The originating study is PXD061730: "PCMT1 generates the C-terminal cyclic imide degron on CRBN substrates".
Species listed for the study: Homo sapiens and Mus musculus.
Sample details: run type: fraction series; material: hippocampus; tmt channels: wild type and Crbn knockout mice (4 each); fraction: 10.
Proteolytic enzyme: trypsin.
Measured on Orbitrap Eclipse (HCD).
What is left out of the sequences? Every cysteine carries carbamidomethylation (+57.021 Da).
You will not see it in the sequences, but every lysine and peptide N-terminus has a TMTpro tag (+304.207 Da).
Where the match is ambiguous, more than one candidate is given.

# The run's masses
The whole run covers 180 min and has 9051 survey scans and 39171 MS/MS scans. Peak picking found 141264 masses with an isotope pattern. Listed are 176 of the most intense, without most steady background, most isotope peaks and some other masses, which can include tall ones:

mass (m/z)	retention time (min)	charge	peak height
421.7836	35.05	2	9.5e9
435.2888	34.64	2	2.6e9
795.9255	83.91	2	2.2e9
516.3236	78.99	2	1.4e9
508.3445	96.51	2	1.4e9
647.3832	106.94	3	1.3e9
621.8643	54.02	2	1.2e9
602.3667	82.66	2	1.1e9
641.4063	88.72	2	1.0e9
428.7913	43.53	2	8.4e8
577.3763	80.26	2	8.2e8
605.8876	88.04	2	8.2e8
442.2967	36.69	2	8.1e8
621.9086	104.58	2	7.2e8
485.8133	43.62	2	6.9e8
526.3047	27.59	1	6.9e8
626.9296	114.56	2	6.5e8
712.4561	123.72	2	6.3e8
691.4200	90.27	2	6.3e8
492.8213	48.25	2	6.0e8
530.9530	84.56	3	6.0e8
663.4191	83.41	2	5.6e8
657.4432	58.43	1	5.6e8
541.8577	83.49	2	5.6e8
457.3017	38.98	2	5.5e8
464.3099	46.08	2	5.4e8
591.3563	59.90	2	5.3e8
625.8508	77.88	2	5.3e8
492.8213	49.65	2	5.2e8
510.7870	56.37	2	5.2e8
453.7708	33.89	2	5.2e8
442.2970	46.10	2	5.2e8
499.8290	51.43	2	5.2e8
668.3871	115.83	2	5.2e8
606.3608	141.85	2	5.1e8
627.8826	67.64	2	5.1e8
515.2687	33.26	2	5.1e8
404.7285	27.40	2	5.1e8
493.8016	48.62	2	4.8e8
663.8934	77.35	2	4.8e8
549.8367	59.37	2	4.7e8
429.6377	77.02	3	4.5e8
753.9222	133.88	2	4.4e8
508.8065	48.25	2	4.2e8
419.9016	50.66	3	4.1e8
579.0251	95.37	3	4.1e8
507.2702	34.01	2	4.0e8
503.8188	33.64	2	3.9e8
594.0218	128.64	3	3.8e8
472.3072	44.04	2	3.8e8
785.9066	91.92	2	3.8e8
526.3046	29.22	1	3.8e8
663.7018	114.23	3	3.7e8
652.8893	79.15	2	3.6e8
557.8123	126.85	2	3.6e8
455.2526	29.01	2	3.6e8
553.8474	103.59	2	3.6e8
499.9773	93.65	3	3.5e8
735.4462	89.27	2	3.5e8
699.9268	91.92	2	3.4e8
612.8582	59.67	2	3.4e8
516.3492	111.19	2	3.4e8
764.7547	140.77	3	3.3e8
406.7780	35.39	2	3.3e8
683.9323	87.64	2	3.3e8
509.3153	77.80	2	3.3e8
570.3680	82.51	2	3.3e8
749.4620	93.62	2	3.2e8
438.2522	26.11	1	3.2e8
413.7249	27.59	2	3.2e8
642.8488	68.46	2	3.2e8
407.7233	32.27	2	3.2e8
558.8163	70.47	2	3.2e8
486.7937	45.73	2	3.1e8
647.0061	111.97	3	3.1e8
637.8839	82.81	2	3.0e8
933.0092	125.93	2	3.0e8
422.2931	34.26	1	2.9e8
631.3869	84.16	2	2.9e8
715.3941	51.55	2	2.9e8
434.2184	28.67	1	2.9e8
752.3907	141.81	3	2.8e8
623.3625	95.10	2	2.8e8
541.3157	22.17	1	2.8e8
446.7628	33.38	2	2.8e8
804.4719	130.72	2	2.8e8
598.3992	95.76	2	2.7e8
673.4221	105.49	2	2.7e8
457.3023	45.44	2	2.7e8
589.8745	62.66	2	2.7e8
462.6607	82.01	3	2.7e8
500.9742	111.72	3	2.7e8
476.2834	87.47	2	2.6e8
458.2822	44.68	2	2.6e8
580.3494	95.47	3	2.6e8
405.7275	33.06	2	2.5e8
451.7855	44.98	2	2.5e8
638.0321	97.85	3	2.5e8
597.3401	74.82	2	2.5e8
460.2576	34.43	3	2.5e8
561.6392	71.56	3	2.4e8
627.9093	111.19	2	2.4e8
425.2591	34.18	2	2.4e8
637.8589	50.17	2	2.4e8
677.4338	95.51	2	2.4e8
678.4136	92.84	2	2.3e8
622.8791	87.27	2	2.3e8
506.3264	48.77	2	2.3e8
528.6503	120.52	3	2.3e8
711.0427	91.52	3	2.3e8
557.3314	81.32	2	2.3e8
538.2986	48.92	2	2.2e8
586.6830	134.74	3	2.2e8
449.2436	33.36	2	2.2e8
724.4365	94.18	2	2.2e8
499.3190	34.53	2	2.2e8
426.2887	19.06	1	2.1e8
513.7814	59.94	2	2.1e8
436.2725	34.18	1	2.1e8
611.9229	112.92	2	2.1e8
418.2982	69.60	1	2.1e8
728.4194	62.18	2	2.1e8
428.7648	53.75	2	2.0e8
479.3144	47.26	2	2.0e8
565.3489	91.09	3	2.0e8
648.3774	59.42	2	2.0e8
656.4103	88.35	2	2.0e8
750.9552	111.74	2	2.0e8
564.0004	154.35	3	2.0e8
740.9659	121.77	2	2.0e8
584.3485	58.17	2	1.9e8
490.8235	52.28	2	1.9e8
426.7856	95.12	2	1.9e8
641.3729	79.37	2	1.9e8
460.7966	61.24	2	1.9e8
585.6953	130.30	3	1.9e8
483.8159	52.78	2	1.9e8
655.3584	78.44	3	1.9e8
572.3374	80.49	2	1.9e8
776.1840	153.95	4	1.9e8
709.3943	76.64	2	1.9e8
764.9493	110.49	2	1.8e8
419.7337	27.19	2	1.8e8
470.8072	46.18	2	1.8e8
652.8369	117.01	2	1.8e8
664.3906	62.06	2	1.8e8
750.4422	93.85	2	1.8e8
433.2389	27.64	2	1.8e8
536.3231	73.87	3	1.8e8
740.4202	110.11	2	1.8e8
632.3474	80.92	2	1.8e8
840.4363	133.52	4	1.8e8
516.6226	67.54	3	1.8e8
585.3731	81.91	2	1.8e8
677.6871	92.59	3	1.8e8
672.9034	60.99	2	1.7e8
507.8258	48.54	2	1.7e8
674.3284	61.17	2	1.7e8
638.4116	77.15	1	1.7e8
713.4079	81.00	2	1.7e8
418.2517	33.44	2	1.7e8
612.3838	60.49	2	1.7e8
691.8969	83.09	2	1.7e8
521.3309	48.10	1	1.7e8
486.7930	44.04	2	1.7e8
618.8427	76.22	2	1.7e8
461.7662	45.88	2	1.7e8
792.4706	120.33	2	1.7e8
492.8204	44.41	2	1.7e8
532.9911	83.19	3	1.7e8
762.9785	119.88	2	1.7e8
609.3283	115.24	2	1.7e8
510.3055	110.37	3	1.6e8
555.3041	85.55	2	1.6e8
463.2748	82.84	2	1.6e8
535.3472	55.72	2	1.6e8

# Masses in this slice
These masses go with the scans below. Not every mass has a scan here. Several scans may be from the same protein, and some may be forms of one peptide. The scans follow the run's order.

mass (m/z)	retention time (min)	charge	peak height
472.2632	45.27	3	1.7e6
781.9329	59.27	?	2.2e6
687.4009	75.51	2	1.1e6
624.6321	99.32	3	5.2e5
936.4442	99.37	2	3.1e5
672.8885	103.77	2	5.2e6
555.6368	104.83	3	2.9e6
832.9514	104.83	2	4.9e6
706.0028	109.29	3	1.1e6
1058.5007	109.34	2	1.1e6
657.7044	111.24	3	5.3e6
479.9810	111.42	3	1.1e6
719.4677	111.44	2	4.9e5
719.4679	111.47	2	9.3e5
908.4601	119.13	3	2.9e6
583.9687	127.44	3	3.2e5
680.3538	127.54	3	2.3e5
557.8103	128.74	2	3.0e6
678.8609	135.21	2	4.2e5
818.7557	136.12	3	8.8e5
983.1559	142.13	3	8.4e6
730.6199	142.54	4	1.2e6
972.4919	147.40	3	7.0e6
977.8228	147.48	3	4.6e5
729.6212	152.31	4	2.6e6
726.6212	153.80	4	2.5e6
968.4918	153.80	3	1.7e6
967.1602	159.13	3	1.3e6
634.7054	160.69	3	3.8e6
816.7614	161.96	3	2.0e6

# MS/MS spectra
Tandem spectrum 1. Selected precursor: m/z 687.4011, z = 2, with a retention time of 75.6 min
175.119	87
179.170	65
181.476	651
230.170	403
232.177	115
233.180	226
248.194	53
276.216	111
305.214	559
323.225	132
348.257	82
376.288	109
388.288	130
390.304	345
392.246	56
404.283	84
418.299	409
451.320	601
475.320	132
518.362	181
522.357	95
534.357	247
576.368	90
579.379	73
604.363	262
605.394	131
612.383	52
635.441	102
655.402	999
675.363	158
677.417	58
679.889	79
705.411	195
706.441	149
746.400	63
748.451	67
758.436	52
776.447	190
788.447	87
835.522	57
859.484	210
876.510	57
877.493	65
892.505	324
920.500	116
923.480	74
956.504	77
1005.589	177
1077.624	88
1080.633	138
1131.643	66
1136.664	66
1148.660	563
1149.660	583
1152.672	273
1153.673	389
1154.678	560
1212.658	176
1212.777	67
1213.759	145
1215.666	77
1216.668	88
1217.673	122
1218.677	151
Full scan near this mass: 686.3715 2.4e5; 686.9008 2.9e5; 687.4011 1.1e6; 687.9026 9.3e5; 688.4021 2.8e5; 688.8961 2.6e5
Leading candidate: IGETAM(+15.99)K
Probability correct: 99%
Annotated peaks:
175.119	87	none
179.170	65	none
181.476	651	none
230.170	403	none
232.177	115	none
233.180	226	none
248.194	53	none
276.216	111	none
305.214	559	cleaved tag
323.225	132	none
348.257	82	none
376.288	109	none
388.288	130	none
390.304	345	a1
392.246	56	none
404.283	84	none
418.299	409	b1
451.320	601	y1
475.320	132	b2
518.362	181	none
522.357	95	none
534.357	247	y2-CH4SO
576.368	90	a3
579.379	73	none
604.363	262	b3
605.394	131	y3-CH4SO
612.383	52	none
635.441	102	none
655.402	999	prec-CH4SO²⁺
675.363	158	none
677.417	58	a4
679.889	79	none
705.411	195	b4
706.441	149	y4-CH4SO
746.400	63	none
748.451	67	a5
758.436	52	b5-H2O
776.447	190	b5
788.447	87	none
835.522	57	none
859.484	210	b6-CH4SO
876.510	57	none
877.493	65	none
892.505	324	y6-CH4SO
920.500	116	none
923.480	74	b6
956.504	77	y6
1005.589	177	none
1077.624	88	none
1080.633	138	none
1131.643	66	none
1136.664	66	none
1148.660	563	none
1149.660	583	none
1152.672	273	none
1153.673	389	none
1154.678	560	none
1212.658	176	none
1212.777	67	none
1213.759	145	none
1215.666	77	none
1216.668	88	none
1217.673	122	none
1218.677	151	none

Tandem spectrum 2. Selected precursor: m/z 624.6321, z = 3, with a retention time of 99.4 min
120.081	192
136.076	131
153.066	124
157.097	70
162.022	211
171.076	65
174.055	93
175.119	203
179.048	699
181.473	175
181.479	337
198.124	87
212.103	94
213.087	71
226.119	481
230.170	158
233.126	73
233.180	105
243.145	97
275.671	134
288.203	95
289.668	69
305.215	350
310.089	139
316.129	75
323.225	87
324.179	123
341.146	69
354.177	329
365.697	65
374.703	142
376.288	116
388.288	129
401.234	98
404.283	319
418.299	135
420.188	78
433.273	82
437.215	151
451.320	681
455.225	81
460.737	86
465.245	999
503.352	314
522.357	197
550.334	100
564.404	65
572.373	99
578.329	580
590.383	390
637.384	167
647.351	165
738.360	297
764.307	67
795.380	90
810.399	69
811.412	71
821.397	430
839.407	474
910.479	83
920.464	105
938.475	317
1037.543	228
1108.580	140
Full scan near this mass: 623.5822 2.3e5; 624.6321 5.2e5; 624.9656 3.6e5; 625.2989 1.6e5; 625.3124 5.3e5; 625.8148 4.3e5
Leading candidate: CICTVVAPQQTMC
Probability correct: 99%
Annotated peaks:
120.081	192	none
136.076	131	none
153.066	124	none
157.097	70	none
162.022	211	none
171.076	65	none
174.055	93	none
175.119	203	none
179.048	699	y1
181.473	175	none
181.479	337	none
198.124	87	none
212.103	94	none
213.087	71	none
226.119	481	none
230.170	158	none
233.126	73	none
233.180	105	none
243.145	97	none
275.671	134	none
288.203	95	none
289.668	69	none
305.215	350	cleaved tag
310.089	139	y2
316.129	75	none
323.225	87	none
324.179	123	none
341.146	69	none
354.177	329	internal PQQ
365.697	65	none
374.703	142	none
376.288	116	none
388.288	129	none
401.234	98	none
404.283	319	none
418.299	135	none
420.188	78	none
433.273	82	none
437.215	151	none
451.320	681	none
455.225	81	internal PQQT
460.737	86	none
465.245	999	b1
503.352	314	none
522.357	197	none
550.334	100	a2
564.404	65	none
572.373	99	none
578.329	580	b2
590.383	390	none
637.384	167	none
647.351	165	none
738.360	297	b3
764.307	67	y6
795.380	90	none
810.399	69	none
811.412	71	a4
821.397	430	b4-H2O
839.407	474	b4
910.479	83	a5
920.464	105	b5-H2O
938.475	317	b5
1037.543	228	b6
1108.580	140	b7

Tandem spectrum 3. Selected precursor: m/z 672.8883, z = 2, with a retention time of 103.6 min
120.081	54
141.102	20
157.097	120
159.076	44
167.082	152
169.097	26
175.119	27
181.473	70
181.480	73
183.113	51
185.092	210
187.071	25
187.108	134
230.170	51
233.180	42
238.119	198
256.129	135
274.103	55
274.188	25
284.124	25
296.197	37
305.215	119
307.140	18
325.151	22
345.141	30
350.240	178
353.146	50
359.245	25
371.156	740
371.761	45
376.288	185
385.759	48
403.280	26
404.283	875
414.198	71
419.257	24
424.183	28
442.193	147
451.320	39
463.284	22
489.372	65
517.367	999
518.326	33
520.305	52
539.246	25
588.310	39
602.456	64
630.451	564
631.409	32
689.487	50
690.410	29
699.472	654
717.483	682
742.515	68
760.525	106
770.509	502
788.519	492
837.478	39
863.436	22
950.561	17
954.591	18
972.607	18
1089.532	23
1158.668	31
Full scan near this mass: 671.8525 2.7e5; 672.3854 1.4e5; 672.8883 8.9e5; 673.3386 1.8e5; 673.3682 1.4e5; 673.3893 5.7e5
Leading candidate: VIISAPSADAP
Probability correct: 99%
Annotated peaks:
120.081	54	none
141.102	20	none
157.097	120	internal PS-CO
159.076	44	internal SA
167.082	152	internal PS-H2O
169.097	26	y2-H2O
175.119	27	none
181.473	70	none
181.480	73	none
183.113	51	none
185.092	210	internal PS
187.071	25	internal AD
187.108	134	y2
230.170	51	none
233.180	42	none
238.119	198	internal SAP-H2O
256.129	135	internal SAP
274.103	55	internal SAD
274.188	25	none
284.124	25	y3-H2O
296.197	37	none
305.215	119	cleaved tag
307.140	18	none
325.151	22	none
345.141	30	internal SADA
350.240	178	none
353.146	50	none
359.245	25	none
371.156	740	internal PSAD
371.761	45	none
376.288	185	a1
385.759	48	none
403.280	26	none
404.283	875	b1
414.198	71	none
419.257	24	none
424.183	28	none
442.193	147	y5-H2O
451.320	39	none
463.284	22	none
489.372	65	a2
517.367	999	b2
518.326	33	none
520.305	52	none
539.246	25	y6-H2O
588.310	39	none
602.456	64	a3
630.451	564	b3
631.409	32	none
689.487	50	a4
690.410	29	none
699.472	654	b4-H2O
717.483	682	b4
742.515	68	none
760.525	106	a5
770.509	502	b5-H2O
788.519	492	b5
837.478	39	none
863.436	22	none
950.561	17	none
954.591	18	b7-H2O
972.607	18	b7
1089.532	23	none
1158.668	31	b9

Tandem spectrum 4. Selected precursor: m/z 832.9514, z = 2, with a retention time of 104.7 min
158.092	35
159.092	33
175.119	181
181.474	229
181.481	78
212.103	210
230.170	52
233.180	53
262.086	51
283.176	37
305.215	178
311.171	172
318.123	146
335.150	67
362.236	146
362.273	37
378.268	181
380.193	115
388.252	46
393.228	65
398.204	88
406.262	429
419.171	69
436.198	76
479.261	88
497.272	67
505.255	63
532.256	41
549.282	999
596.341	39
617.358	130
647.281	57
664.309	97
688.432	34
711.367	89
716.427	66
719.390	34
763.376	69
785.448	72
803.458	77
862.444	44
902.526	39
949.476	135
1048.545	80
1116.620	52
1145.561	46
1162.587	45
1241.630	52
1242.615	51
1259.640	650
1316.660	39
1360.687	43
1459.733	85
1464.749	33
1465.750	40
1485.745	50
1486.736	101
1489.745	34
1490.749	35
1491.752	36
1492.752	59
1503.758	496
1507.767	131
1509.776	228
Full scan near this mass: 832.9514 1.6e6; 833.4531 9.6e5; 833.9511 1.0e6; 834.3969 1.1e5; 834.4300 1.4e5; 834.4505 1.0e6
Leading candidate: TPNVSVVDLTCR
Probability correct: 99%
Annotated peaks:
158.092	35	y1-NH3
159.092	33	none
175.119	181	y1
181.474	229	none
181.481	78	none
212.103	210	internal PN
230.170	52	none
233.180	53	none
262.086	51	internal TC
283.176	37	none
305.215	178	cleaved tag
311.171	172	internal PNV
318.123	146	y2-NH3
335.150	67	y2
362.236	146	none
362.273	37	none
378.268	181	a1
380.193	115	none
388.252	46	none
393.228	65	none
398.204	88	internal PNVS
406.262	429	b1
419.171	69	y3-NH3
436.198	76	y3
479.261	88	none
497.272	67	internal PNVSV
505.255	63	none
532.256	41	y4-NH3
549.282	999	y4
596.341	39	internal PNVSVV
617.358	130	b3
647.281	57	y5-NH3
664.309	97	y5
688.432	34	a4
711.367	89	none
716.427	66	b4
719.390	34	none
763.376	69	y6
785.448	72	b5-H2O
803.458	77	b5
862.444	44	y7
902.526	39	b6
949.476	135	y8
1048.545	80	y9
1116.620	52	b8
1145.561	46	y10-NH3
1162.587	45	y10
1241.630	52	y11-H2O
1242.615	51	y11-NH3
1259.640	650	y11
1316.660	39	none
1360.687	43	none
1459.733	85	none
1464.749	33	none
1465.750	40	none
1485.745	50	none
1486.736	101	none
1489.745	34	none
1490.749	35	none
1491.752	36	none
1492.752	59	none
1503.758	496	none
1507.767	131	none
1509.776	228	none

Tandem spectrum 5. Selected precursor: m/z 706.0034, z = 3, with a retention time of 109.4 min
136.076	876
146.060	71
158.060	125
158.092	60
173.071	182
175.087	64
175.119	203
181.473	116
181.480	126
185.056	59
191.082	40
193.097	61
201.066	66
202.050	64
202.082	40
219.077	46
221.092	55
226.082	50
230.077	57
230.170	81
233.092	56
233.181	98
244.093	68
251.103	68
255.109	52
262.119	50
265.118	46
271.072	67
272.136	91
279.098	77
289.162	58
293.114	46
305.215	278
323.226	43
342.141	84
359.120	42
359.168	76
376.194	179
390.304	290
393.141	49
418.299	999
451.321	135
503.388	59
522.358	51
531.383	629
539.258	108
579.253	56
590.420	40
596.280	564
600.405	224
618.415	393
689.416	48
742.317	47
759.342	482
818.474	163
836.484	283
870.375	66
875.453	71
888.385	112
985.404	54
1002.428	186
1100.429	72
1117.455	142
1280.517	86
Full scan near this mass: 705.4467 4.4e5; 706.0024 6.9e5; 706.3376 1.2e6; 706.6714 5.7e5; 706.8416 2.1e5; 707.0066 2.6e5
Leading candidate: LISW(+31.99)YDNEYGYSNR
Probability correct: 90%
Annotated peaks:
136.076	876	Imm-Y
146.060	71	none
158.060	125	none
158.092	60	y1-NH3
173.071	182	none
175.087	64	none
175.119	203	y1
181.473	116	none
181.480	126	none
185.056	59	none
191.082	40	none
193.097	61	internal YG-CO
201.066	66	none
202.050	64	none
202.082	40	internal SN
219.077	46	none
221.092	55	internal YG
226.082	50	internal NE-H2O
230.077	57	internal DN
230.170	81	none
233.092	56	internal YS-H2O
233.181	98	none
244.093	68	internal NE
251.103	68	internal YS
255.109	52	none
262.119	50	none
265.118	46	internal EY-CO
271.072	67	none
272.136	91	y2-NH3
279.098	77	internal YD
289.162	58	y2
293.114	46	internal EY
305.215	278	cleaved tag
323.226	43	none
342.141	84	none
359.120	42	internal DNE
359.168	76	y3-NH3
376.194	179	y3
390.304	290	a1
393.141	49	internal YDN
418.299	999	b1
451.321	135	none
503.388	59	a2
522.358	51	none
531.383	629	b2
539.258	108	y4
579.253	56	y5-NH3
590.420	40	a3
596.280	564	y5
600.405	224	b3-H2O
618.415	393	b3
689.416	48	none
742.317	47	y6-NH3
759.342	482	y6
818.474	163	b4-H2O
836.484	283	b4
870.375	66	y7-H2O
875.453	71	none
888.385	112	y7
985.404	54	y8-NH3
1002.428	186	y8
1100.429	72	y9-NH3
1117.455	142	y9
1280.517	86	y10

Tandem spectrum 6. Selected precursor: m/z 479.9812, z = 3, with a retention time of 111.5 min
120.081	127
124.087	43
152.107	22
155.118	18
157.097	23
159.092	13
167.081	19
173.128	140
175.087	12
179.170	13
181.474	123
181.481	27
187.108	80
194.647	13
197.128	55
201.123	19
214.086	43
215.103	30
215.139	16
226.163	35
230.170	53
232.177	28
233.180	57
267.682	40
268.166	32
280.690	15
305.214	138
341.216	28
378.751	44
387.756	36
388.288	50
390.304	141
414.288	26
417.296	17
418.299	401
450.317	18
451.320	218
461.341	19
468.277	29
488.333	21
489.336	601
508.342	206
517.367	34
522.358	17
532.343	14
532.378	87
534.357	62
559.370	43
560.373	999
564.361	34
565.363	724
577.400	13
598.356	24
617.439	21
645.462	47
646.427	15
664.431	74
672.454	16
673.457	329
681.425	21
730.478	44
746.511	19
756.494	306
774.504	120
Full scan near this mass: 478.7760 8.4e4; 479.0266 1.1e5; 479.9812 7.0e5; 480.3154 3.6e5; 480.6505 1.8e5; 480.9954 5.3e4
Leading candidate: IAALTVGGK
Probability correct: 99%
Annotated peaks:
120.081	127	none
124.087	43	none
152.107	22	none
155.118	18	none
157.097	23	internal VG
159.092	13	none
167.081	19	none
173.128	140	internal TV-CO
175.087	12	none
179.170	13	none
181.474	123	none
181.481	27	none
187.108	80	none
194.647	13	none
197.128	55	internal LT-H2O
201.123	19	internal TV
214.086	43	none
215.103	30	none
215.139	16	internal LT
226.163	35	y1²⁺
230.170	53	none
232.177	28	none
233.180	57	none
267.682	40	none
268.166	32	none
280.690	15	none
305.214	138	cleaved tag
341.216	28	none
378.751	44	none
387.756	36	none
388.288	50	none
390.304	141	a1
414.288	26	none
417.296	17	none
418.299	401	b1
450.317	18	none
451.320	218	y1
461.341	19	a2
468.277	29	none
488.333	21	none
489.336	601	b2
508.342	206	y2
517.367	34	none
522.358	17	none
532.343	14	none
532.378	87	a3
534.357	62	none
559.370	43	none
560.373	999	b3
564.361	34	none
565.363	724	y3
577.400	13	none
598.356	24	none
617.439	21	none
645.462	47	a4
646.427	15	none
664.431	74	y4
672.454	16	none
673.457	329	b4
681.425	21	none
730.478	44	none
746.511	19	a5
756.494	306	b5-H2O
774.504	120	b5

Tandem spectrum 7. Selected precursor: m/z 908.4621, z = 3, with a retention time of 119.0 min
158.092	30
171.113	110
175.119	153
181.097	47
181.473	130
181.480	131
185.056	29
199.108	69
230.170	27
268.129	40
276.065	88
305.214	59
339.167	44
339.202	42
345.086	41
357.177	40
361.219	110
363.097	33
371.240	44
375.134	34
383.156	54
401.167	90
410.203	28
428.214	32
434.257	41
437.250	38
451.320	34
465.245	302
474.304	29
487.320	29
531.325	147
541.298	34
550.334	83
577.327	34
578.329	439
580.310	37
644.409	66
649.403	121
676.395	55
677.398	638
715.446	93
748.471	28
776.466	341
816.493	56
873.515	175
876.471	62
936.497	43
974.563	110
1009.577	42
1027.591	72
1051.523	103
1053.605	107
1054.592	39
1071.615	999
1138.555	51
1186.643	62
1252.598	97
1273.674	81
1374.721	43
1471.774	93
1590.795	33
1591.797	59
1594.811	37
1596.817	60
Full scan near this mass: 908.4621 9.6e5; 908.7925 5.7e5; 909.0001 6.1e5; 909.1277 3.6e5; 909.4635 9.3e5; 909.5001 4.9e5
Leading candidate: CLVVCDSNPTSDPTGTALGISVR
Probability correct: 99%
Annotated peaks:
158.092	30	y1-NH3
171.113	110	internal LG
175.119	153	y1
181.097	47	internal PT-H2O
181.473	130	none
181.480	131	none
185.056	29	none
199.108	69	internal PT
230.170	27	none
268.129	40	none
276.065	88	internal CD
305.214	59	cleaved tag
339.167	44	none
339.202	42	none
345.086	41	internal CDS-H2O
357.177	40	internal PTGT
361.219	110	y3
363.097	33	internal CDS
371.240	44	none
375.134	34	internal VCD
383.156	54	none
401.167	90	internal PTSD
410.203	28	none
428.214	32	internal PTGTA
434.257	41	none
437.250	38	a1
451.320	34	none
465.245	302	b1
474.304	29	y4
487.320	29	none
531.325	147	y5
541.298	34	internal PTGTAL
550.334	83	a2
577.327	34	none
578.329	439	b2
580.310	37	none
644.409	66	y6
649.403	121	a3
676.395	55	none
677.398	638	b3
715.446	93	y7
748.471	28	a4
776.466	341	b4
816.493	56	y8
873.515	175	y9
876.471	62	none
936.497	43	b5
974.563	110	y10
1009.577	42	none
1027.591	72	none
1051.523	103	b6
1053.605	107	y11-H2O
1054.592	39	y11-NH3
1071.615	999	y11
1138.555	51	b7
1186.643	62	y12
1252.598	97	b8
1273.674	81	y13
1374.721	43	y14
1471.774	93	y15
1590.795	33	none
1591.797	59	none
1594.811	37	none
1596.817	60	none

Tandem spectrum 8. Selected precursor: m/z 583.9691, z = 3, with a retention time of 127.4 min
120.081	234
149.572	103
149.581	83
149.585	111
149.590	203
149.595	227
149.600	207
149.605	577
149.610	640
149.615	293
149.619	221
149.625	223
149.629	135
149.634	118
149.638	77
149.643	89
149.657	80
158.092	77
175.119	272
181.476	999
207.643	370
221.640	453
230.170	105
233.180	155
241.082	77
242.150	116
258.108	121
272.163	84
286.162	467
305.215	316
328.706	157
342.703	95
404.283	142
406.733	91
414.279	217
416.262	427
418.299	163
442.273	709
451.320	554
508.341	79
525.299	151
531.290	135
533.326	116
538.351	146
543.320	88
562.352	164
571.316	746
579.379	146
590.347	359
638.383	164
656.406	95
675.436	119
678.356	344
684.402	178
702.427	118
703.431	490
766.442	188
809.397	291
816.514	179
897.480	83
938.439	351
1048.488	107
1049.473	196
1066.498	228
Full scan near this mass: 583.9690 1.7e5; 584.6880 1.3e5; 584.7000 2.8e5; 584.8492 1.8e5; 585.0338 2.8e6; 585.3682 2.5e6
Leading candidate: HEIQEMFDQLR
Probability correct: 99%
Annotated peaks:
120.081	234	Imm-F
149.572	103	none
149.581	83	none
149.585	111	none
149.590	203	none
149.595	227	none
149.600	207	none
149.605	577	none
149.610	640	none
149.615	293	none
149.619	221	none
149.625	223	none
149.629	135	none
149.634	118	none
149.638	77	none
149.643	89	none
149.657	80	none
158.092	77	y1-NH3
175.119	272	y1
181.476	999	none
207.643	370	none
221.640	453	b1²⁺
230.170	105	none
233.180	155	none
241.082	77	none
242.150	116	none
258.108	121	none
272.163	84	none
286.162	467	b2²⁺
305.215	316	cleaved tag
328.706	157	none
342.703	95	b3²⁺
404.283	142	none
406.733	91	b4²⁺
414.279	217	a1
416.262	427	y3
418.299	163	none
442.273	709	b1
451.320	554	none
508.341	79	none
525.299	151	none
531.290	135	y4
533.326	116	none
538.351	146	none
543.320	88	a2
562.352	164	none
571.316	746	b2
579.379	146	none
590.347	359	none
638.383	164	none
656.406	95	a3
675.436	119	none
678.356	344	y5
684.402	178	b3
702.427	118	none
703.431	490	none
766.442	188	none
809.397	291	y6
816.514	179	none
897.480	83	none
938.439	351	y7
1048.488	107	y8-H2O
1049.473	196	y8-NH3
1066.498	228	y8

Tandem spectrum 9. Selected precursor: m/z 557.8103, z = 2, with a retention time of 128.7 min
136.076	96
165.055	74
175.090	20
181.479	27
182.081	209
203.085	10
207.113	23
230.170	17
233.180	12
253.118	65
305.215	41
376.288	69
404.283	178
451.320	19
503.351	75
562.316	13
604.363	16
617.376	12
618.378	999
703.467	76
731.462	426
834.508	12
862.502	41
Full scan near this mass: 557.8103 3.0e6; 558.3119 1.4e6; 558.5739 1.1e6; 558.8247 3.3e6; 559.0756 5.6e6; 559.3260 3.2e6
Leading candidate: VVDLMAY
Probability correct: 99%
Annotated peaks:
136.076	96	Imm-Y
165.055	74	none
175.090	20	internal MA-CO
181.479	27	none
182.081	209	y1
203.085	10	internal MA
207.113	23	none
230.170	17	none
233.180	12	none
253.118	65	y2
305.215	41	cleaved tag
376.288	69	a1
404.283	178	b1
451.320	19	none
503.351	75	b2
562.316	13	none
604.363	16	none
617.376	12	none
618.378	999	b3
703.467	76	a4
731.462	426	b4
834.508	12	a5
862.502	41	b5

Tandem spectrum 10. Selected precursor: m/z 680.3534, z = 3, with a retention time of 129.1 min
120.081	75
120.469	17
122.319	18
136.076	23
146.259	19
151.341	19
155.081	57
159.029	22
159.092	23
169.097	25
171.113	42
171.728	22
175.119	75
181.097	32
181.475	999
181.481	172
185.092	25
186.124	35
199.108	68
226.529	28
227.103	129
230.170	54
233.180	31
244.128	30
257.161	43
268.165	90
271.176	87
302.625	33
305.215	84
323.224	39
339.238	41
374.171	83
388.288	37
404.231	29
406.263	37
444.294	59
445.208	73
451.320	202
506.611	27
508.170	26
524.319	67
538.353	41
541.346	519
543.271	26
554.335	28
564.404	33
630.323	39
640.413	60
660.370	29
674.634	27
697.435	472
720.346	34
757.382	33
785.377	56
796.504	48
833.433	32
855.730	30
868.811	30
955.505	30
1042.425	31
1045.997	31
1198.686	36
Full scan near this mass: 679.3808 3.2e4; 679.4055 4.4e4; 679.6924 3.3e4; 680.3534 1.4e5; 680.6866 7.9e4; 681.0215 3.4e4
Leading candidate: not identified

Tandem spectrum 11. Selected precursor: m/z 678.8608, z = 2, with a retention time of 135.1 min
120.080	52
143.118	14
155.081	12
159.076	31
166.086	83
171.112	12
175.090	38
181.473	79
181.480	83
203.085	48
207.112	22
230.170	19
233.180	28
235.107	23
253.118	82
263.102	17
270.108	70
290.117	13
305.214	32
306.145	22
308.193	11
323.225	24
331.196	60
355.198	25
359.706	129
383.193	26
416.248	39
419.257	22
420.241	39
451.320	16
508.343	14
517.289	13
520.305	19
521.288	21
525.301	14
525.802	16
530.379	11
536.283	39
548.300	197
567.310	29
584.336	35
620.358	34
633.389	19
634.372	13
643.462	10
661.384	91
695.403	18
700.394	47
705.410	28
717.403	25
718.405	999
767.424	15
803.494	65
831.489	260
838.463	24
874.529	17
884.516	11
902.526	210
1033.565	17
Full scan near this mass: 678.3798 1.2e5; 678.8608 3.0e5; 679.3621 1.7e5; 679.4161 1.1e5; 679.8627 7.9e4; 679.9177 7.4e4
Leading candidate: GGELGLAMASF
Probability correct: 99%
Annotated peaks:
120.080	52	Imm-F
143.118	14	internal LG-CO
155.081	12	none
159.076	31	internal AS
166.086	83	y1
171.112	12	internal LG
175.090	38	internal AM-CO
181.473	79	none
181.480	83	none
203.085	48	internal AM
207.112	22	none
230.170	19	none
233.180	28	none
235.107	23	y2-H2O
253.118	82	y2
263.102	17	none
270.108	70	none
290.117	13	internal MAS
305.214	32	cleaved tag
306.145	22	y3-H2O
308.193	11	none
323.225	24	none
331.196	60	none
355.198	25	none
359.706	129	none
383.193	26	none
416.248	39	none
419.257	22	b2
420.241	39	none
451.320	16	none
508.343	14	none
517.289	13	none
520.305	19	a3
521.288	21	none
525.301	14	none
525.802	16	none
530.379	11	none
536.283	39	none
548.300	197	b3
567.310	29	none
584.336	35	none
620.358	34	none
633.389	19	a4
634.372	13	none
643.462	10	none
661.384	91	b4
695.403	18	none
700.394	47	b5-H2O
705.410	28	none
717.403	25	none
718.405	999	b5
767.424	15	none
803.494	65	a6
831.489	260	b6
838.463	24	none
874.529	17	a7
884.516	11	b7-H2O
902.526	210	b7
1033.565	17	b8

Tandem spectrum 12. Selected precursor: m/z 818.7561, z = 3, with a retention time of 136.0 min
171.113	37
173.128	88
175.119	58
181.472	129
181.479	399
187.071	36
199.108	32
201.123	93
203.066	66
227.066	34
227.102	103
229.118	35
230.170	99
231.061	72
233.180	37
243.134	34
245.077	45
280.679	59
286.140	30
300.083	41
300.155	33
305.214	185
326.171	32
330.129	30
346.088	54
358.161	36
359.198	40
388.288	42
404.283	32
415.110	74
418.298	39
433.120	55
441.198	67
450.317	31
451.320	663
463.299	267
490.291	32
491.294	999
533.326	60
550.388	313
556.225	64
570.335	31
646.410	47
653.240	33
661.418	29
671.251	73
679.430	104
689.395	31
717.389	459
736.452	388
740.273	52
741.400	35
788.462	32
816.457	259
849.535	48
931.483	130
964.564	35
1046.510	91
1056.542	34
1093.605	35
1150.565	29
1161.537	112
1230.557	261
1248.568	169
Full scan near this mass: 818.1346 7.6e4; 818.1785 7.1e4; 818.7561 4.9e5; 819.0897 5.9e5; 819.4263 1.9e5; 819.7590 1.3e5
Leading candidate: WPEVDDDSIEDLGEVK
Probability correct: 99%
Annotated peaks:
171.113	37	internal LG
173.128	88	internal SI-CO
175.119	58	none
181.472	129	none
181.479	399	none
187.071	36	internal GE
199.108	32	internal PE-CO
201.123	93	internal SI
203.066	66	internal DS
227.066	34	internal ED-H2O
227.102	103	internal PE
229.118	35	internal EV
230.170	99	none
231.061	72	internal DD
233.180	37	none
243.134	34	internal IE
245.077	45	internal ED
280.679	59	none
286.140	30	internal DLG
300.083	41	none
300.155	33	internal LGE
305.214	185	cleaved tag
326.171	32	internal PEV
330.129	30	internal VDD
346.088	54	internal DDD
358.161	36	internal IED
359.198	40	none
388.288	42	none
404.283	32	none
415.110	74	none
418.298	39	none
433.120	55	internal DDDS
441.198	67	internal PEVD
450.317	31	none
451.320	663	y1
463.299	267	a1
490.291	32	none
491.294	999	b1
533.326	60	none
550.388	313	y2
556.225	64	internal PEVDD
570.335	31	b2-H2O
646.410	47	none
653.240	33	none
661.418	29	y3-H2O
671.251	73	internal PEVDDD
679.430	104	y3
689.395	31	a3
717.389	459	b3
736.452	388	y4
740.273	52	none
741.400	35	none
788.462	32	a4
816.457	259	b4
849.535	48	y5
931.483	130	b5
964.564	35	y6
1046.510	91	b6
1056.542	34	none
1093.605	35	y7
1150.565	29	none
1161.537	112	b7
1230.557	261	b8-H2O
1248.568	169	b8

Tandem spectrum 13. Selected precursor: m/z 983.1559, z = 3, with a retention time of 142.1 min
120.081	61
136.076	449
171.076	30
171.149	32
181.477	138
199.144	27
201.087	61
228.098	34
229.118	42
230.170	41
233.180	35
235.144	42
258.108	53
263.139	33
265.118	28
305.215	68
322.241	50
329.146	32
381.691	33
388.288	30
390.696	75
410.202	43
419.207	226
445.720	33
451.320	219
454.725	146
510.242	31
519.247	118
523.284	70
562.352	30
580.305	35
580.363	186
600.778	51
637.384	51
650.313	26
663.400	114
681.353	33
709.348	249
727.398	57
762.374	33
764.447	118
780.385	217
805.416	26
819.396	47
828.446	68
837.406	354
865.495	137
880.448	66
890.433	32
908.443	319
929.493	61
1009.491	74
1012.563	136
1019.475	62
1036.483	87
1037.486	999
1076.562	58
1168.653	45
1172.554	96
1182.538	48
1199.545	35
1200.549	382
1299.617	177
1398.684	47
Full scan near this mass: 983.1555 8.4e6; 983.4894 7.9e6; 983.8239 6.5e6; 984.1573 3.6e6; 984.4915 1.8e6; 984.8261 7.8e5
Leading candidate: W(+31.99)GEAGAEYVVESTGVFTTM(+15.99)EK
Probability correct: 90%
Annotated peaks:
120.081	61	Imm-F
136.076	449	Imm-Y
171.076	30	none
171.149	32	internal VV-CO
181.477	138	none
199.144	27	internal VV
201.087	61	internal EA
228.098	34	none
229.118	42	internal VE
230.170	41	none
233.180	35	none
235.144	42	internal YV-CO
258.108	53	internal GEA
263.139	33	internal YV
265.118	28	none
305.215	68	cleaved tag
322.241	50	none
329.146	32	internal EAGA
381.691	33	none
388.288	30	none
390.696	75	none
410.202	43	none
419.207	226	none
445.720	33	none
451.320	219	y1
454.725	146	none
510.242	31	none
519.247	118	none
523.284	70	b1
562.352	30	y2-H2O
580.305	35	b2
580.363	186	y2
600.778	51	none
637.384	51	none
650.313	26	none
663.400	114	y3-CH4SO
681.353	33	a3
709.348	249	b3
727.398	57	y3
762.374	33	b4-H2O
764.447	118	y4-CH4SO
780.385	217	b4
805.416	26	none
819.396	47	b5-H2O
828.446	68	y4
837.406	354	b5
865.495	137	y5-CH4SO
880.448	66	a6
890.433	32	b6-H2O
908.443	319	b6
929.493	61	y5
1009.491	74	a7
1012.563	136	y6-CH4SO
1019.475	62	b7-H2O
1036.483	87	none
1037.486	999	b7
1076.562	58	y6
1168.653	45	y8-CH4SO
1172.554	96	a8
1182.538	48	b8-H2O
1199.545	35	none
1200.549	382	b8
1299.617	177	b9
1398.684	47	b10

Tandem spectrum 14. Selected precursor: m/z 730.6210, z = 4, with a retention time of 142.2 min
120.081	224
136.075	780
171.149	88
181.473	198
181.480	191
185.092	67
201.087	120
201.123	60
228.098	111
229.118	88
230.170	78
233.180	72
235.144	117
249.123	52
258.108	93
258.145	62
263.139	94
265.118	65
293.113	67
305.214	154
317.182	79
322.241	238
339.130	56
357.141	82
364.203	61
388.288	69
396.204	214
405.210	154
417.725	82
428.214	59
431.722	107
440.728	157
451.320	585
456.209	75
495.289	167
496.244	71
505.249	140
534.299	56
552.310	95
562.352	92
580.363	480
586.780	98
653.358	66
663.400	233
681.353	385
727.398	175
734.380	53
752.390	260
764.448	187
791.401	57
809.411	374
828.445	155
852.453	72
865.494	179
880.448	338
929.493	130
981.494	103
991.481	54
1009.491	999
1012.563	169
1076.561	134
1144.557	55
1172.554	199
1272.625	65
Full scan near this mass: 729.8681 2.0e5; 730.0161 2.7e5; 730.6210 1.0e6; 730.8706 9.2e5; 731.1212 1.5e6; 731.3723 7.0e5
Compared with scan 13, this peptide measures about 27.99 Da lighter. Recurring here: scan 13's y1, y2, y3, y4, y5 and y6. Moved by the same mass: that scan's b1 to 495.289, b2 to 552.310, b3 to 681.353, b4 to 752.390, b5 to 809.411.
Leading candidate: W(+3.99)GEAGAEYVVESTGVFTTM(+15.99)EK
Probability correct: 90%
Annotated peaks:
120.081	224	Imm-F
136.075	780	Imm-Y
171.149	88	none
181.473	198	none
181.480	191	none
185.092	67	none
201.087	120	internal EA
201.123	60	internal VE-CO
228.098	111	none
229.118	88	internal VE
230.170	78	none
233.180	72	none
235.144	117	internal YV-CO
249.123	52	internal FT
258.108	93	internal GEA
258.145	62	internal TGV
263.139	94	internal YV
265.118	65	internal EY-CO
293.113	67	internal EY
305.214	154	cleaved tag
317.182	79	none
322.241	238	none
339.130	56	none
357.141	82	none
364.203	61	y3²⁺
388.288	69	none
396.204	214	none
405.210	154	internal TGVF
417.725	82	none
428.214	59	none
431.722	107	none
440.728	157	none
451.320	585	y1
456.209	75	none
495.289	167	b1
496.244	71	none
505.249	140	none
534.299	56	b2-H2O
552.310	95	b2
562.352	92	y2-H2O
580.363	480	y2
586.780	98	none
653.358	66	a3
663.400	233	y3-CH4SO
681.353	385	b3
727.398	175	y3
734.380	53	b4-H2O
752.390	260	b4
764.448	187	y4-CH4SO
791.401	57	b5-H2O
809.411	374	b5
828.445	155	y4
852.453	72	a6
865.494	179	y5-CH4SO
880.448	338	b6
929.493	130	y5
981.494	103	a7
991.481	54	b7-H2O
1009.491	999	b7
1012.563	169	y6-CH4SO
1076.561	134	y6
1144.557	55	a8
1172.554	199	b8
1272.625	65	none

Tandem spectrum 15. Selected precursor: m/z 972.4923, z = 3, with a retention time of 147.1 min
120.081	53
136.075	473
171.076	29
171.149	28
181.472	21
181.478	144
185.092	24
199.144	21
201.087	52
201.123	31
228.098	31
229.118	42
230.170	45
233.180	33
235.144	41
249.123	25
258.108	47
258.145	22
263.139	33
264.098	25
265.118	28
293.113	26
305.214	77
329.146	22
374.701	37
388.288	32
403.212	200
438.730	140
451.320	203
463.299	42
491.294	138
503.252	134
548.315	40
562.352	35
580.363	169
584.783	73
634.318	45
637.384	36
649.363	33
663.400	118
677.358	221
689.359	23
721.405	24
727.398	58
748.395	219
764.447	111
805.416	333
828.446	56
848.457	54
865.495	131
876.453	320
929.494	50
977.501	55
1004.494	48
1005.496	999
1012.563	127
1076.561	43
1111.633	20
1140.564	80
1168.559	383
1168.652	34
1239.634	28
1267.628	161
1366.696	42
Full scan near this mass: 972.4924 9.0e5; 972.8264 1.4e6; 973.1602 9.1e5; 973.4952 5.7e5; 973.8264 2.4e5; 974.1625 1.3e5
Against scan 14, this peptide measures about 4.00 Da lighter. Recurring here: scan 14's y1, y2, y3, y4, y5 and y6. Moved by the same mass: scan 14's b1 to 491.294, b2 to 548.315, b3 to 677.358, b4 to 748.395, b5 to 805.416.
Leading candidate: WGEAGAEYVVESTGVFTTM(+15.99)EK
Probability correct: 99%
Annotated peaks:
120.081	53	Imm-F
136.075	473	Imm-Y
171.076	29	none
171.149	28	internal VV-CO
181.472	21	none
181.478	144	none
185.092	24	none
199.144	21	internal VV
201.087	52	internal EA
201.123	31	internal VE-CO
228.098	31	none
229.118	42	internal VE
230.170	45	none
233.180	33	none
235.144	41	internal YV-CO
249.123	25	internal FT
258.108	47	internal GEA
258.145	22	internal TGV
263.139	33	internal YV
264.098	25	none
265.118	28	internal EY-CO
293.113	26	internal EY
305.214	77	cleaved tag
329.146	22	internal EAGA
374.701	37	none
388.288	32	none
403.212	200	none
438.730	140	none
451.320	203	y1
463.299	42	a1
491.294	138	b1
503.252	134	none
548.315	40	b2
562.352	35	y2-H2O
580.363	169	y2
584.783	73	none
634.318	45	none
637.384	36	none
649.363	33	a3
663.400	118	y3-CH4SO
677.358	221	b3
689.359	23	none
721.405	24	none
727.398	58	y3
748.395	219	b4
764.447	111	y4-CH4SO
805.416	333	b5
828.446	56	y4
848.457	54	a6
865.495	131	y5-CH4SO
876.453	320	b6
929.494	50	y5
977.501	55	a7
1004.494	48	none
1005.496	999	b7
1012.563	127	y6-CH4SO
1076.561	43	y6
1111.633	20	y7-CH4SO
1140.564	80	a8
1168.559	383	b8
1168.652	34	y8-CH4SO
1239.634	28	a9
1267.628	161	b9
1366.696	42	b10

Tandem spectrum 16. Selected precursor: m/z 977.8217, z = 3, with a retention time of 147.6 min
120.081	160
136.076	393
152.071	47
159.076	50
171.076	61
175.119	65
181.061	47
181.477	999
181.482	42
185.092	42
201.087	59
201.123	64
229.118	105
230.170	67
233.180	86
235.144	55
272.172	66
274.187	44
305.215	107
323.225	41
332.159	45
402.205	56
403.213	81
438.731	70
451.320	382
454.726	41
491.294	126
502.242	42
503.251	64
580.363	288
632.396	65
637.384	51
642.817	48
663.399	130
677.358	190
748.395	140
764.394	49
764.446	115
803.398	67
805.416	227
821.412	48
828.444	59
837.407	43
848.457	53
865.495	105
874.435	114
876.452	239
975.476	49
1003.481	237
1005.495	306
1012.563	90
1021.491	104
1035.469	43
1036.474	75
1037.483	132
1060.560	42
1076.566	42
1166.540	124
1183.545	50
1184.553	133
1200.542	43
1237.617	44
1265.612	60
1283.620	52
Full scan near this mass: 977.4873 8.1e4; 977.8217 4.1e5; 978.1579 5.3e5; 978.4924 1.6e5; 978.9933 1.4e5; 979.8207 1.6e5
Leading candidate: unknown

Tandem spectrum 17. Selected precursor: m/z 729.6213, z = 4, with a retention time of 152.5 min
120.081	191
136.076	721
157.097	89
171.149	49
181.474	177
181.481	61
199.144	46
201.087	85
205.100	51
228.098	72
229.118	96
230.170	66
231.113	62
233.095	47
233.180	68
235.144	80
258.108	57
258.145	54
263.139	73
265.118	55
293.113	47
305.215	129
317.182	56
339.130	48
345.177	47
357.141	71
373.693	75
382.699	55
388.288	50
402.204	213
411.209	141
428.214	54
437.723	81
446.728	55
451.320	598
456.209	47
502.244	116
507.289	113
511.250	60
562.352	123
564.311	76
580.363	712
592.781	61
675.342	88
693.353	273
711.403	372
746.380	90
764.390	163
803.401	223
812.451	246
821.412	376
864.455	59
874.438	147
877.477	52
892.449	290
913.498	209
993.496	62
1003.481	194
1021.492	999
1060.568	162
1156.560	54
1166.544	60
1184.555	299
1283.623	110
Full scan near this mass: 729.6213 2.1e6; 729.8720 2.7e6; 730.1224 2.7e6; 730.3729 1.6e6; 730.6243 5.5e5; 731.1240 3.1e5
Leading candidate: W(+15.99)GEAGAEYVVESTGVFTTMEK
Probability correct: 90%
Annotated peaks:
120.081	191	Imm-F
136.076	721	Imm-Y
157.097	89	internal GV
171.149	49	internal VV-CO
181.474	177	none
181.481	61	none
199.144	46	internal VV
201.087	85	internal EA
205.100	51	internal TM-CO
228.098	72	none
229.118	96	internal VE
230.170	66	none
231.113	62	none
233.095	47	internal TM
233.180	68	none
235.144	80	internal YV-CO
258.108	57	internal GEA
258.145	54	internal TGV
263.139	73	internal YV
265.118	55	internal EY-CO
293.113	47	internal EY
305.215	129	cleaved tag
317.182	56	none
339.130	48	none
345.177	47	internal STGV
357.141	71	none
373.693	75	none
382.699	55	none
388.288	50	none
402.204	213	none
411.209	141	none
428.214	54	none
437.723	81	none
446.728	55	none
451.320	598	y1
456.209	47	none
502.244	116	none
507.289	113	b1
511.250	60	none
562.352	123	y2-H2O
564.311	76	b2
580.363	712	y2
592.781	61	none
675.342	88	b3-H2O
693.353	273	b3
711.403	372	y3
746.380	90	b4-H2O
764.390	163	b4
803.401	223	b5-H2O
812.451	246	y4
821.412	376	b5
864.455	59	a6
874.438	147	b6-H2O
877.477	52	none
892.449	290	b6
913.498	209	y5
993.496	62	a7
1003.481	194	b7-H2O
1021.492	999	b7
1060.568	162	y6
1156.560	54	a8
1166.544	60	b8-H2O
1184.555	299	b8
1283.623	110	b9

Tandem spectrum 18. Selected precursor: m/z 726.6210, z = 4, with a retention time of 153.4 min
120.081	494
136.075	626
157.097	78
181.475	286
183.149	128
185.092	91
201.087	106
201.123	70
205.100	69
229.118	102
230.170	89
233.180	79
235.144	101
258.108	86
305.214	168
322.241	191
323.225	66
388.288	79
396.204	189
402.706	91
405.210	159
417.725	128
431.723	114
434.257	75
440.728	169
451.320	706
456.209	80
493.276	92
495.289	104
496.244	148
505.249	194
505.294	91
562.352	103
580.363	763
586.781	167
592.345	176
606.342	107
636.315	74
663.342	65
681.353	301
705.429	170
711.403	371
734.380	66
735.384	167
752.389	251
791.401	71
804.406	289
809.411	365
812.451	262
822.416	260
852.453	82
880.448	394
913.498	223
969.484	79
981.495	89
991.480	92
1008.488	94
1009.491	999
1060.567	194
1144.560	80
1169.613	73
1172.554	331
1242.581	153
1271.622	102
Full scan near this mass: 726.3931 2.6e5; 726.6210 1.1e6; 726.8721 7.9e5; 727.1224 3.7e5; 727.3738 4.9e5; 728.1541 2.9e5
Relative to scan 14, the neutral mass is about 16.00 Da lighter. The peaks in common include that scan's b3, b4, b5, b6, b7, b8, y1 and y2. Moved by the same mass: scan 14's y3 to 711.403, y4 to 812.451, y5 to 913.498, y6 to 1060.567.
Leading candidate: W(+3.99)GEAGAEYVVESTGVFTTMEK
Probability correct: 90%
Annotated peaks:
120.081	494	Imm-F
136.075	626	Imm-Y
157.097	78	internal GV
181.475	286	none
183.149	128	none
185.092	91	none
201.087	106	internal EA
201.123	70	internal VE-CO
205.100	69	none
229.118	102	internal VE
230.170	89	none
233.180	79	none
235.144	101	none
258.108	86	internal GEA
305.214	168	cleaved tag
322.241	191	none
323.225	66	none
388.288	79	none
396.204	189	none
402.706	91	none
405.210	159	none
417.725	128	none
431.723	114	none
434.257	75	none
440.728	169	none
451.320	706	y1
456.209	80	none
493.276	92	none
495.289	104	b1
496.244	148	none
505.249	194	none
505.294	91	none
562.352	103	y2-H2O
580.363	763	y2
586.781	167	none
592.345	176	none
606.342	107	none
636.315	74	none
663.342	65	b3-H2O
681.353	301	b3
705.429	170	none
711.403	371	y3
734.380	66	b4-H2O
735.384	167	none
752.389	251	b4
791.401	71	b5-H2O
804.406	289	none
809.411	365	b5
812.451	262	y4
822.416	260	none
852.453	82	a6
880.448	394	b6
913.498	223	y5
969.484	79	none
981.495	89	a7
991.480	92	b7-H2O
1008.488	94	none
1009.491	999	b7
1060.567	194	y6
1144.560	80	a8
1169.613	73	none
1172.554	331	b8
1242.581	153	none
1271.622	102	b9

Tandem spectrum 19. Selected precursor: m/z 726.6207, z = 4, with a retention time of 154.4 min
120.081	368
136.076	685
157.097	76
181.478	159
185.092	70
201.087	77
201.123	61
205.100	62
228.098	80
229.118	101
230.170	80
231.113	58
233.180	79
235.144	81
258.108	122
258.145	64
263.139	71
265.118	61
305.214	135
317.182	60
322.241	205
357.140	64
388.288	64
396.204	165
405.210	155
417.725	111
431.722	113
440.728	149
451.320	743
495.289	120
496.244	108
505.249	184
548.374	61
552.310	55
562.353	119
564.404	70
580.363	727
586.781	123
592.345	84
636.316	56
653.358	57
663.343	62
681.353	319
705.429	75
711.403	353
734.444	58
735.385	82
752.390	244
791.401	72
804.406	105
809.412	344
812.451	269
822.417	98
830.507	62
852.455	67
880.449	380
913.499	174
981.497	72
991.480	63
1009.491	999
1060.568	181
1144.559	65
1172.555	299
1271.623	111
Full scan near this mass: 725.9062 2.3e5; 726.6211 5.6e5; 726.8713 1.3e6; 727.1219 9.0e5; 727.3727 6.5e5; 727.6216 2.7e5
Same precursor as scan 18. Shared peaks include scan 18's b8, b9, y1, y2, y3, y4, y5 and y6.
Leading candidate: W(+3.99)GEAGAEYVVESTGVFTTMEK
Probability correct: 90%
Annotated peaks:
120.081	368	Imm-F
136.076	685	Imm-Y
157.097	76	internal GV
181.478	159	none
185.092	70	none
201.087	77	internal EA
201.123	61	internal VE-CO
205.100	62	none
228.098	80	none
229.118	101	internal VE
230.170	80	none
231.113	58	none
233.180	79	none
235.144	81	internal YV-CO
258.108	122	internal GEA
258.145	64	internal TGV
263.139	71	internal YV
265.118	61	none
305.214	135	cleaved tag
317.182	60	none
322.241	205	none
357.140	64	none
388.288	64	none
396.204	165	none
405.210	155	none
417.725	111	none
431.722	113	none
440.728	149	none
451.320	743	y1
495.289	120	b1
496.244	108	none
505.249	184	none
548.374	61	none
552.310	55	b2
562.353	119	y2-H2O
564.404	70	none
580.363	727	y2
586.781	123	none
592.345	84	none
636.316	56	none
653.358	57	a3
663.343	62	b3-H2O
681.353	319	b3
705.429	75	none
711.403	353	y3
734.444	58	none
735.385	82	none
752.390	244	b4
791.401	72	b5-H2O
804.406	105	none
809.412	344	b5
812.451	269	y4
822.417	98	none
830.507	62	none
852.455	67	a6
880.449	380	b6
913.499	174	y5
981.497	72	a7
991.480	63	b7-H2O
1009.491	999	b7
1060.568	181	y6
1144.559	65	a8
1172.555	299	b8
1271.623	111	b9

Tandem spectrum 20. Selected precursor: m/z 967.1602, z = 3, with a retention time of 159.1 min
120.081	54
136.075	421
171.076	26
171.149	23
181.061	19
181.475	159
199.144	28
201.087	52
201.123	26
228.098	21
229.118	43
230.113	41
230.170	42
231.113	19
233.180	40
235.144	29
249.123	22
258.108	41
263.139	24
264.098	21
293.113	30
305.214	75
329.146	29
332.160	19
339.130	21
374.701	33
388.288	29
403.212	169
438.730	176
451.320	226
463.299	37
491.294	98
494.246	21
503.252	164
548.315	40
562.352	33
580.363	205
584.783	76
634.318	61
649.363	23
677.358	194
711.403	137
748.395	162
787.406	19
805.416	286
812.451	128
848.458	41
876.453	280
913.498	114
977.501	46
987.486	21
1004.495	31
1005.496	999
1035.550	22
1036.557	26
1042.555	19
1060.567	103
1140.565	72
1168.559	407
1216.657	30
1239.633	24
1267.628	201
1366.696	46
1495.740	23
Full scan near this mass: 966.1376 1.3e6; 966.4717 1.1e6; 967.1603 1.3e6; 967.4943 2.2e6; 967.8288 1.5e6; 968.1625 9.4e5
Relative to scan 19, the neutral mass is about 3.99 Da lighter. Shared peaks include that scan's y1, y2, y3, y4, y5 and y6. Shifted by that mass: that scan's b1 to 491.294, b2 to 548.315, b3 to 677.358, b4 to 748.395, b5 to 805.416.
Leading candidate: WGEAGAEYVVESTGVFTTMEK
Probability correct: 99%
Annotated peaks:
120.081	54	Imm-F
136.075	421	Imm-Y
171.076	26	none
171.149	23	internal VV-CO
181.061	19	none
181.475	159	none
199.144	28	internal VV
201.087	52	internal EA
201.123	26	internal VE-CO
228.098	21	none
229.118	43	internal VE
230.113	41	none
230.170	42	none
231.113	19	internal FT-H2O
233.180	40	none
235.144	29	internal YV-CO
249.123	22	internal FT
258.108	41	internal GEA
263.139	24	internal YV
264.098	21	none
293.113	30	internal EY
305.214	75	cleaved tag
329.146	29	internal EAGA
332.160	19	none
339.130	21	none
374.701	33	none
388.288	29	none
403.212	169	none
438.730	176	none
451.320	226	y1
463.299	37	a1
491.294	98	b1
494.246	21	none
503.252	164	none
548.315	40	b2
562.352	33	y2-H2O
580.363	205	y2
584.783	76	none
634.318	61	none
649.363	23	a3
677.358	194	b3
711.403	137	y3
748.395	162	b4
787.406	19	b5-H2O
805.416	286	b5
812.451	128	y4
848.458	41	a6
876.453	280	b6
913.498	114	y5
977.501	46	a7
987.486	21	b7-H2O
1004.495	31	none
1005.496	999	b7
1035.550	22	none
1036.557	26	none
1042.555	19	y6-H2O
1060.567	103	y6
1140.565	72	a8
1168.559	407	b8
1216.657	30	y8
1239.633	24	a9
1267.628	201	b9
1366.696	46	b10
1495.740	23	b11

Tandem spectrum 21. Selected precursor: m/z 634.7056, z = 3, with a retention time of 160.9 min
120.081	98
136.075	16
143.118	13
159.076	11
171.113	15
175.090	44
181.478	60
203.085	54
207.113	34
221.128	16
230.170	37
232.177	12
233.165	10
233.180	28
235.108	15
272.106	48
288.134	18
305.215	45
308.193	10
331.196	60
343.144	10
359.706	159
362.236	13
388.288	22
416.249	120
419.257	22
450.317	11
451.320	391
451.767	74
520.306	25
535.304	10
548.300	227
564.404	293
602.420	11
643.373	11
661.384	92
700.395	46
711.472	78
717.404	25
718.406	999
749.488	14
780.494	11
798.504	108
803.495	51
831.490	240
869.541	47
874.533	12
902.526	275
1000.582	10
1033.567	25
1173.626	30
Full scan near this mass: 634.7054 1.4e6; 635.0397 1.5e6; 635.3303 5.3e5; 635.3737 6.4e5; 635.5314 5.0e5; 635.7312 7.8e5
Against scan 11, the neutral mass is about 545.39 Da heavier. Shared peaks include that scan's b2, b3, b4, b5, b6, b7 and b8. Moved by the same mass: that scan's y1 to 711.472 (y3 here), y2 to 798.504 (y4 here).
Leading candidate: GGELGLAMASFLK
Probability correct: 99%
Annotated peaks:
120.081	98	Imm-F
136.075	16	none
143.118	13	internal LG-CO
159.076	11	internal AS
171.113	15	internal LG
175.090	44	internal AM-CO
181.478	60	none
203.085	54	internal AM
207.113	34	internal SF-CO
221.128	16	none
230.170	37	none
232.177	12	none
233.165	10	none
233.180	28	none
235.108	15	internal SF
272.106	48	none
288.134	18	none
305.215	45	cleaved tag
308.193	10	none
331.196	60	none
343.144	10	none
359.706	159	none
362.236	13	b1
388.288	22	none
416.249	120	none
419.257	22	b2
450.317	11	none
451.320	391	y1
451.767	74	none
520.306	25	a3
535.304	10	none
548.300	227	b3
564.404	293	y2
602.420	11	none
643.373	11	b4-H2O
661.384	92	b4
700.395	46	b5-H2O
711.472	78	y3
717.404	25	none
718.406	999	b5
749.488	14	none
780.494	11	y4-H2O
798.504	108	y4
803.495	51	a6
831.490	240	b6
869.541	47	y5
874.533	12	a7
902.526	275	b7
1000.582	10	y6
1033.567	25	b8
1173.626	30	b10-H2O

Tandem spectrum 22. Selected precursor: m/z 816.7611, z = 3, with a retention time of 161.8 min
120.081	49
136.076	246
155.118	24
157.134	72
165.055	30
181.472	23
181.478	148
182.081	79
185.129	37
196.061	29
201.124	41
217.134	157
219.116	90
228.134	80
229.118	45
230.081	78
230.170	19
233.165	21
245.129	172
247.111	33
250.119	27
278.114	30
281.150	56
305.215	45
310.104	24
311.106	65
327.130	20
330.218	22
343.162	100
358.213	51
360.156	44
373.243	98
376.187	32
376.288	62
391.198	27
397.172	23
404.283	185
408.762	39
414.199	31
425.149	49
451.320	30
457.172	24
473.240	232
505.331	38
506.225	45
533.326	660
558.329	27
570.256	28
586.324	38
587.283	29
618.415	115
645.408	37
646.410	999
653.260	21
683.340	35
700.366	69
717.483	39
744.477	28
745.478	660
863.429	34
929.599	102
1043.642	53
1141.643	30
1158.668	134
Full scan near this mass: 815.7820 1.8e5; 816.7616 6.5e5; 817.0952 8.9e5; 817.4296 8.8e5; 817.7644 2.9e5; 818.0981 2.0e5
Leading candidate: VEIVAINDPFIDLNYM(+15.99)VY
Probability correct: 85%
Alternative assignments: VEIVAINDP(+15.99)FIDLNYMVY [15%]
The doubt is over which residue is modified.
Annotated peaks under the best match:
120.081	49	Imm-F
136.076	246	Imm-Y
155.118	24	none
157.134	72	internal AI-CO
165.055	30	none
181.472	23	none
181.478	148	none
182.081	79	y1
185.129	37	internal AI
196.061	29	none
201.124	41	internal ID-CO
217.134	157	internal PF-CO
219.116	90	internal M(+15.99)V-CO
228.134	80	internal IN
229.118	45	internal ID
230.081	78	none
230.170	19	none
233.165	21	none
245.129	172	internal PF
247.111	33	internal M(+15.99)V
250.119	27	internal NY-CO
278.114	30	internal NY
281.150	56	y2
305.215	45	cleaved tag
310.104	24	none
311.106	65	internal YM(+15.99)
327.130	20	internal NDP
330.218	22	none
343.162	100	internal IND
358.213	51	internal PFI
360.156	44	internal DPF
373.243	98	none
376.187	32	internal FID
376.288	62	a1
391.198	27	internal LNY
397.172	23	none
404.283	185	b1
408.762	39	none
414.199	31	internal AIND
425.149	49	internal NYM(+15.99)
451.320	30	none
457.172	24	none
473.240	232	internal DPFI
505.331	38	a2
506.225	45	internal DLNY
533.326	660	b2
558.329	27	none
570.256	28	none
586.324	38	internal PFIDL
587.283	29	none
618.415	115	a3
645.408	37	none
646.410	999	b3
653.260	21	none
683.340	35	none
700.366	69	internal PFIDLN
717.483	39	a4
744.477	28	none
745.478	660	b4
863.429	34	none
929.599	102	b6
1043.642	53	b7
1141.643	30	b8-NH3
1158.668	134	b8

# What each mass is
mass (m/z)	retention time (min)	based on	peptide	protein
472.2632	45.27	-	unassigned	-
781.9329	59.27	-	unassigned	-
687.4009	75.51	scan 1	IGETAM(+15.99)K	Exoc6b (or a close relative)
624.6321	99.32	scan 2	CICTVVAPQQTMC	Olfm1
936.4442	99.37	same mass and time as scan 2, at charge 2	CICTVVAPQQTMC	Olfm1
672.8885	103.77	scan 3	VIISAPSADAP	Gapdh
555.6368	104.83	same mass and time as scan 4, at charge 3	TPNVSVVDLTCR	Gapdh (or a close relative)
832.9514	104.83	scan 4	TPNVSVVDLTCR	Gapdh (or a close relative)
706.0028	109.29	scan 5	LISW(+31.99)YDNEYGYSNR	Gapdh
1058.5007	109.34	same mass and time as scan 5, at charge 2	LISW(+31.99)YDNEYGYSNR	Gapdh
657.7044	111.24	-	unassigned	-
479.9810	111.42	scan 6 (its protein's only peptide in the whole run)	IAALTVGGK	Mrpl3 (rests on one peptide)
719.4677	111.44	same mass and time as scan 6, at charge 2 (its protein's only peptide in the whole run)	IAALTVGGK	Mrpl3 (rests on one peptide)
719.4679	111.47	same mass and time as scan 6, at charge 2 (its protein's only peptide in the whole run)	IAALTVGGK	Mrpl3 (rests on one peptide)
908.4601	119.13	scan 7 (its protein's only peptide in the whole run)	CLVVCDSNPTSDPTGTALGISVR	Cbln1 (rests on one peptide)
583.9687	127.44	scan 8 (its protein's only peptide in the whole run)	HEIQEMFDQLR	Map3k9 (rests on one peptide)
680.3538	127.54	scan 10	unassigned	-
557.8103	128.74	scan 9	VVDLMAY	Gapdh
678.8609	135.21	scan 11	GGELGLAMASF	Acot2 (or a close relative)
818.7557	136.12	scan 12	WPEVDDDSIEDLGEVK	Denr
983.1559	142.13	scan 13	W(+31.99)GEAGAEYVVESTGVFTTM(+15.99)EK	Gapdh
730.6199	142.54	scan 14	W(+3.99)GEAGAEYVVESTGVFTTM(+15.99)EK	Gapdh
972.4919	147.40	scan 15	WGEAGAEYVVESTGVFTTM(+15.99)EK	Gapdh
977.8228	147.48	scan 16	unassigned	-
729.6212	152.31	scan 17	W(+15.99)GEAGAEYVVESTGVFTTMEK	Gapdh
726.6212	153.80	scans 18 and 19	W(+3.99)GEAGAEYVVESTGVFTTMEK	Gapdh
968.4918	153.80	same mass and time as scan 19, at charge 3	W(+3.99)GEAGAEYVVESTGVFTTMEK	Gapdh
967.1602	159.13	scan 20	WGEAGAEYVVESTGVFTTMEK	Gapdh
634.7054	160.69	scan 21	GGELGLAMASFLK	Acot2 (or a close relative)
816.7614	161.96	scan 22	VEIVAINDPFIDLNYM(+15.99)VY (site uncertain)	Gapdh

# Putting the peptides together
- Scans 3, 4, 5, 9, 13, 14, 15, 17, 18, 19, 20 and 22: 6 peptides of Glyceraldehyde-3-phosphate dehydrogenase (Gapdh, P16858). These scans cover residues 26-43, 85-105, 117-127, 235-246 and 308-328 of its 333 residues. 1 of the peptides could also come from a close relative.
- Scans 11 and 21: 2 peptides of Acyl-coenzyme A thioesterase 2, mitochondrial (Acot2, Q9QYR9). These scans cover residues 275-287 of its 453 residues. Each could also come from a close relative.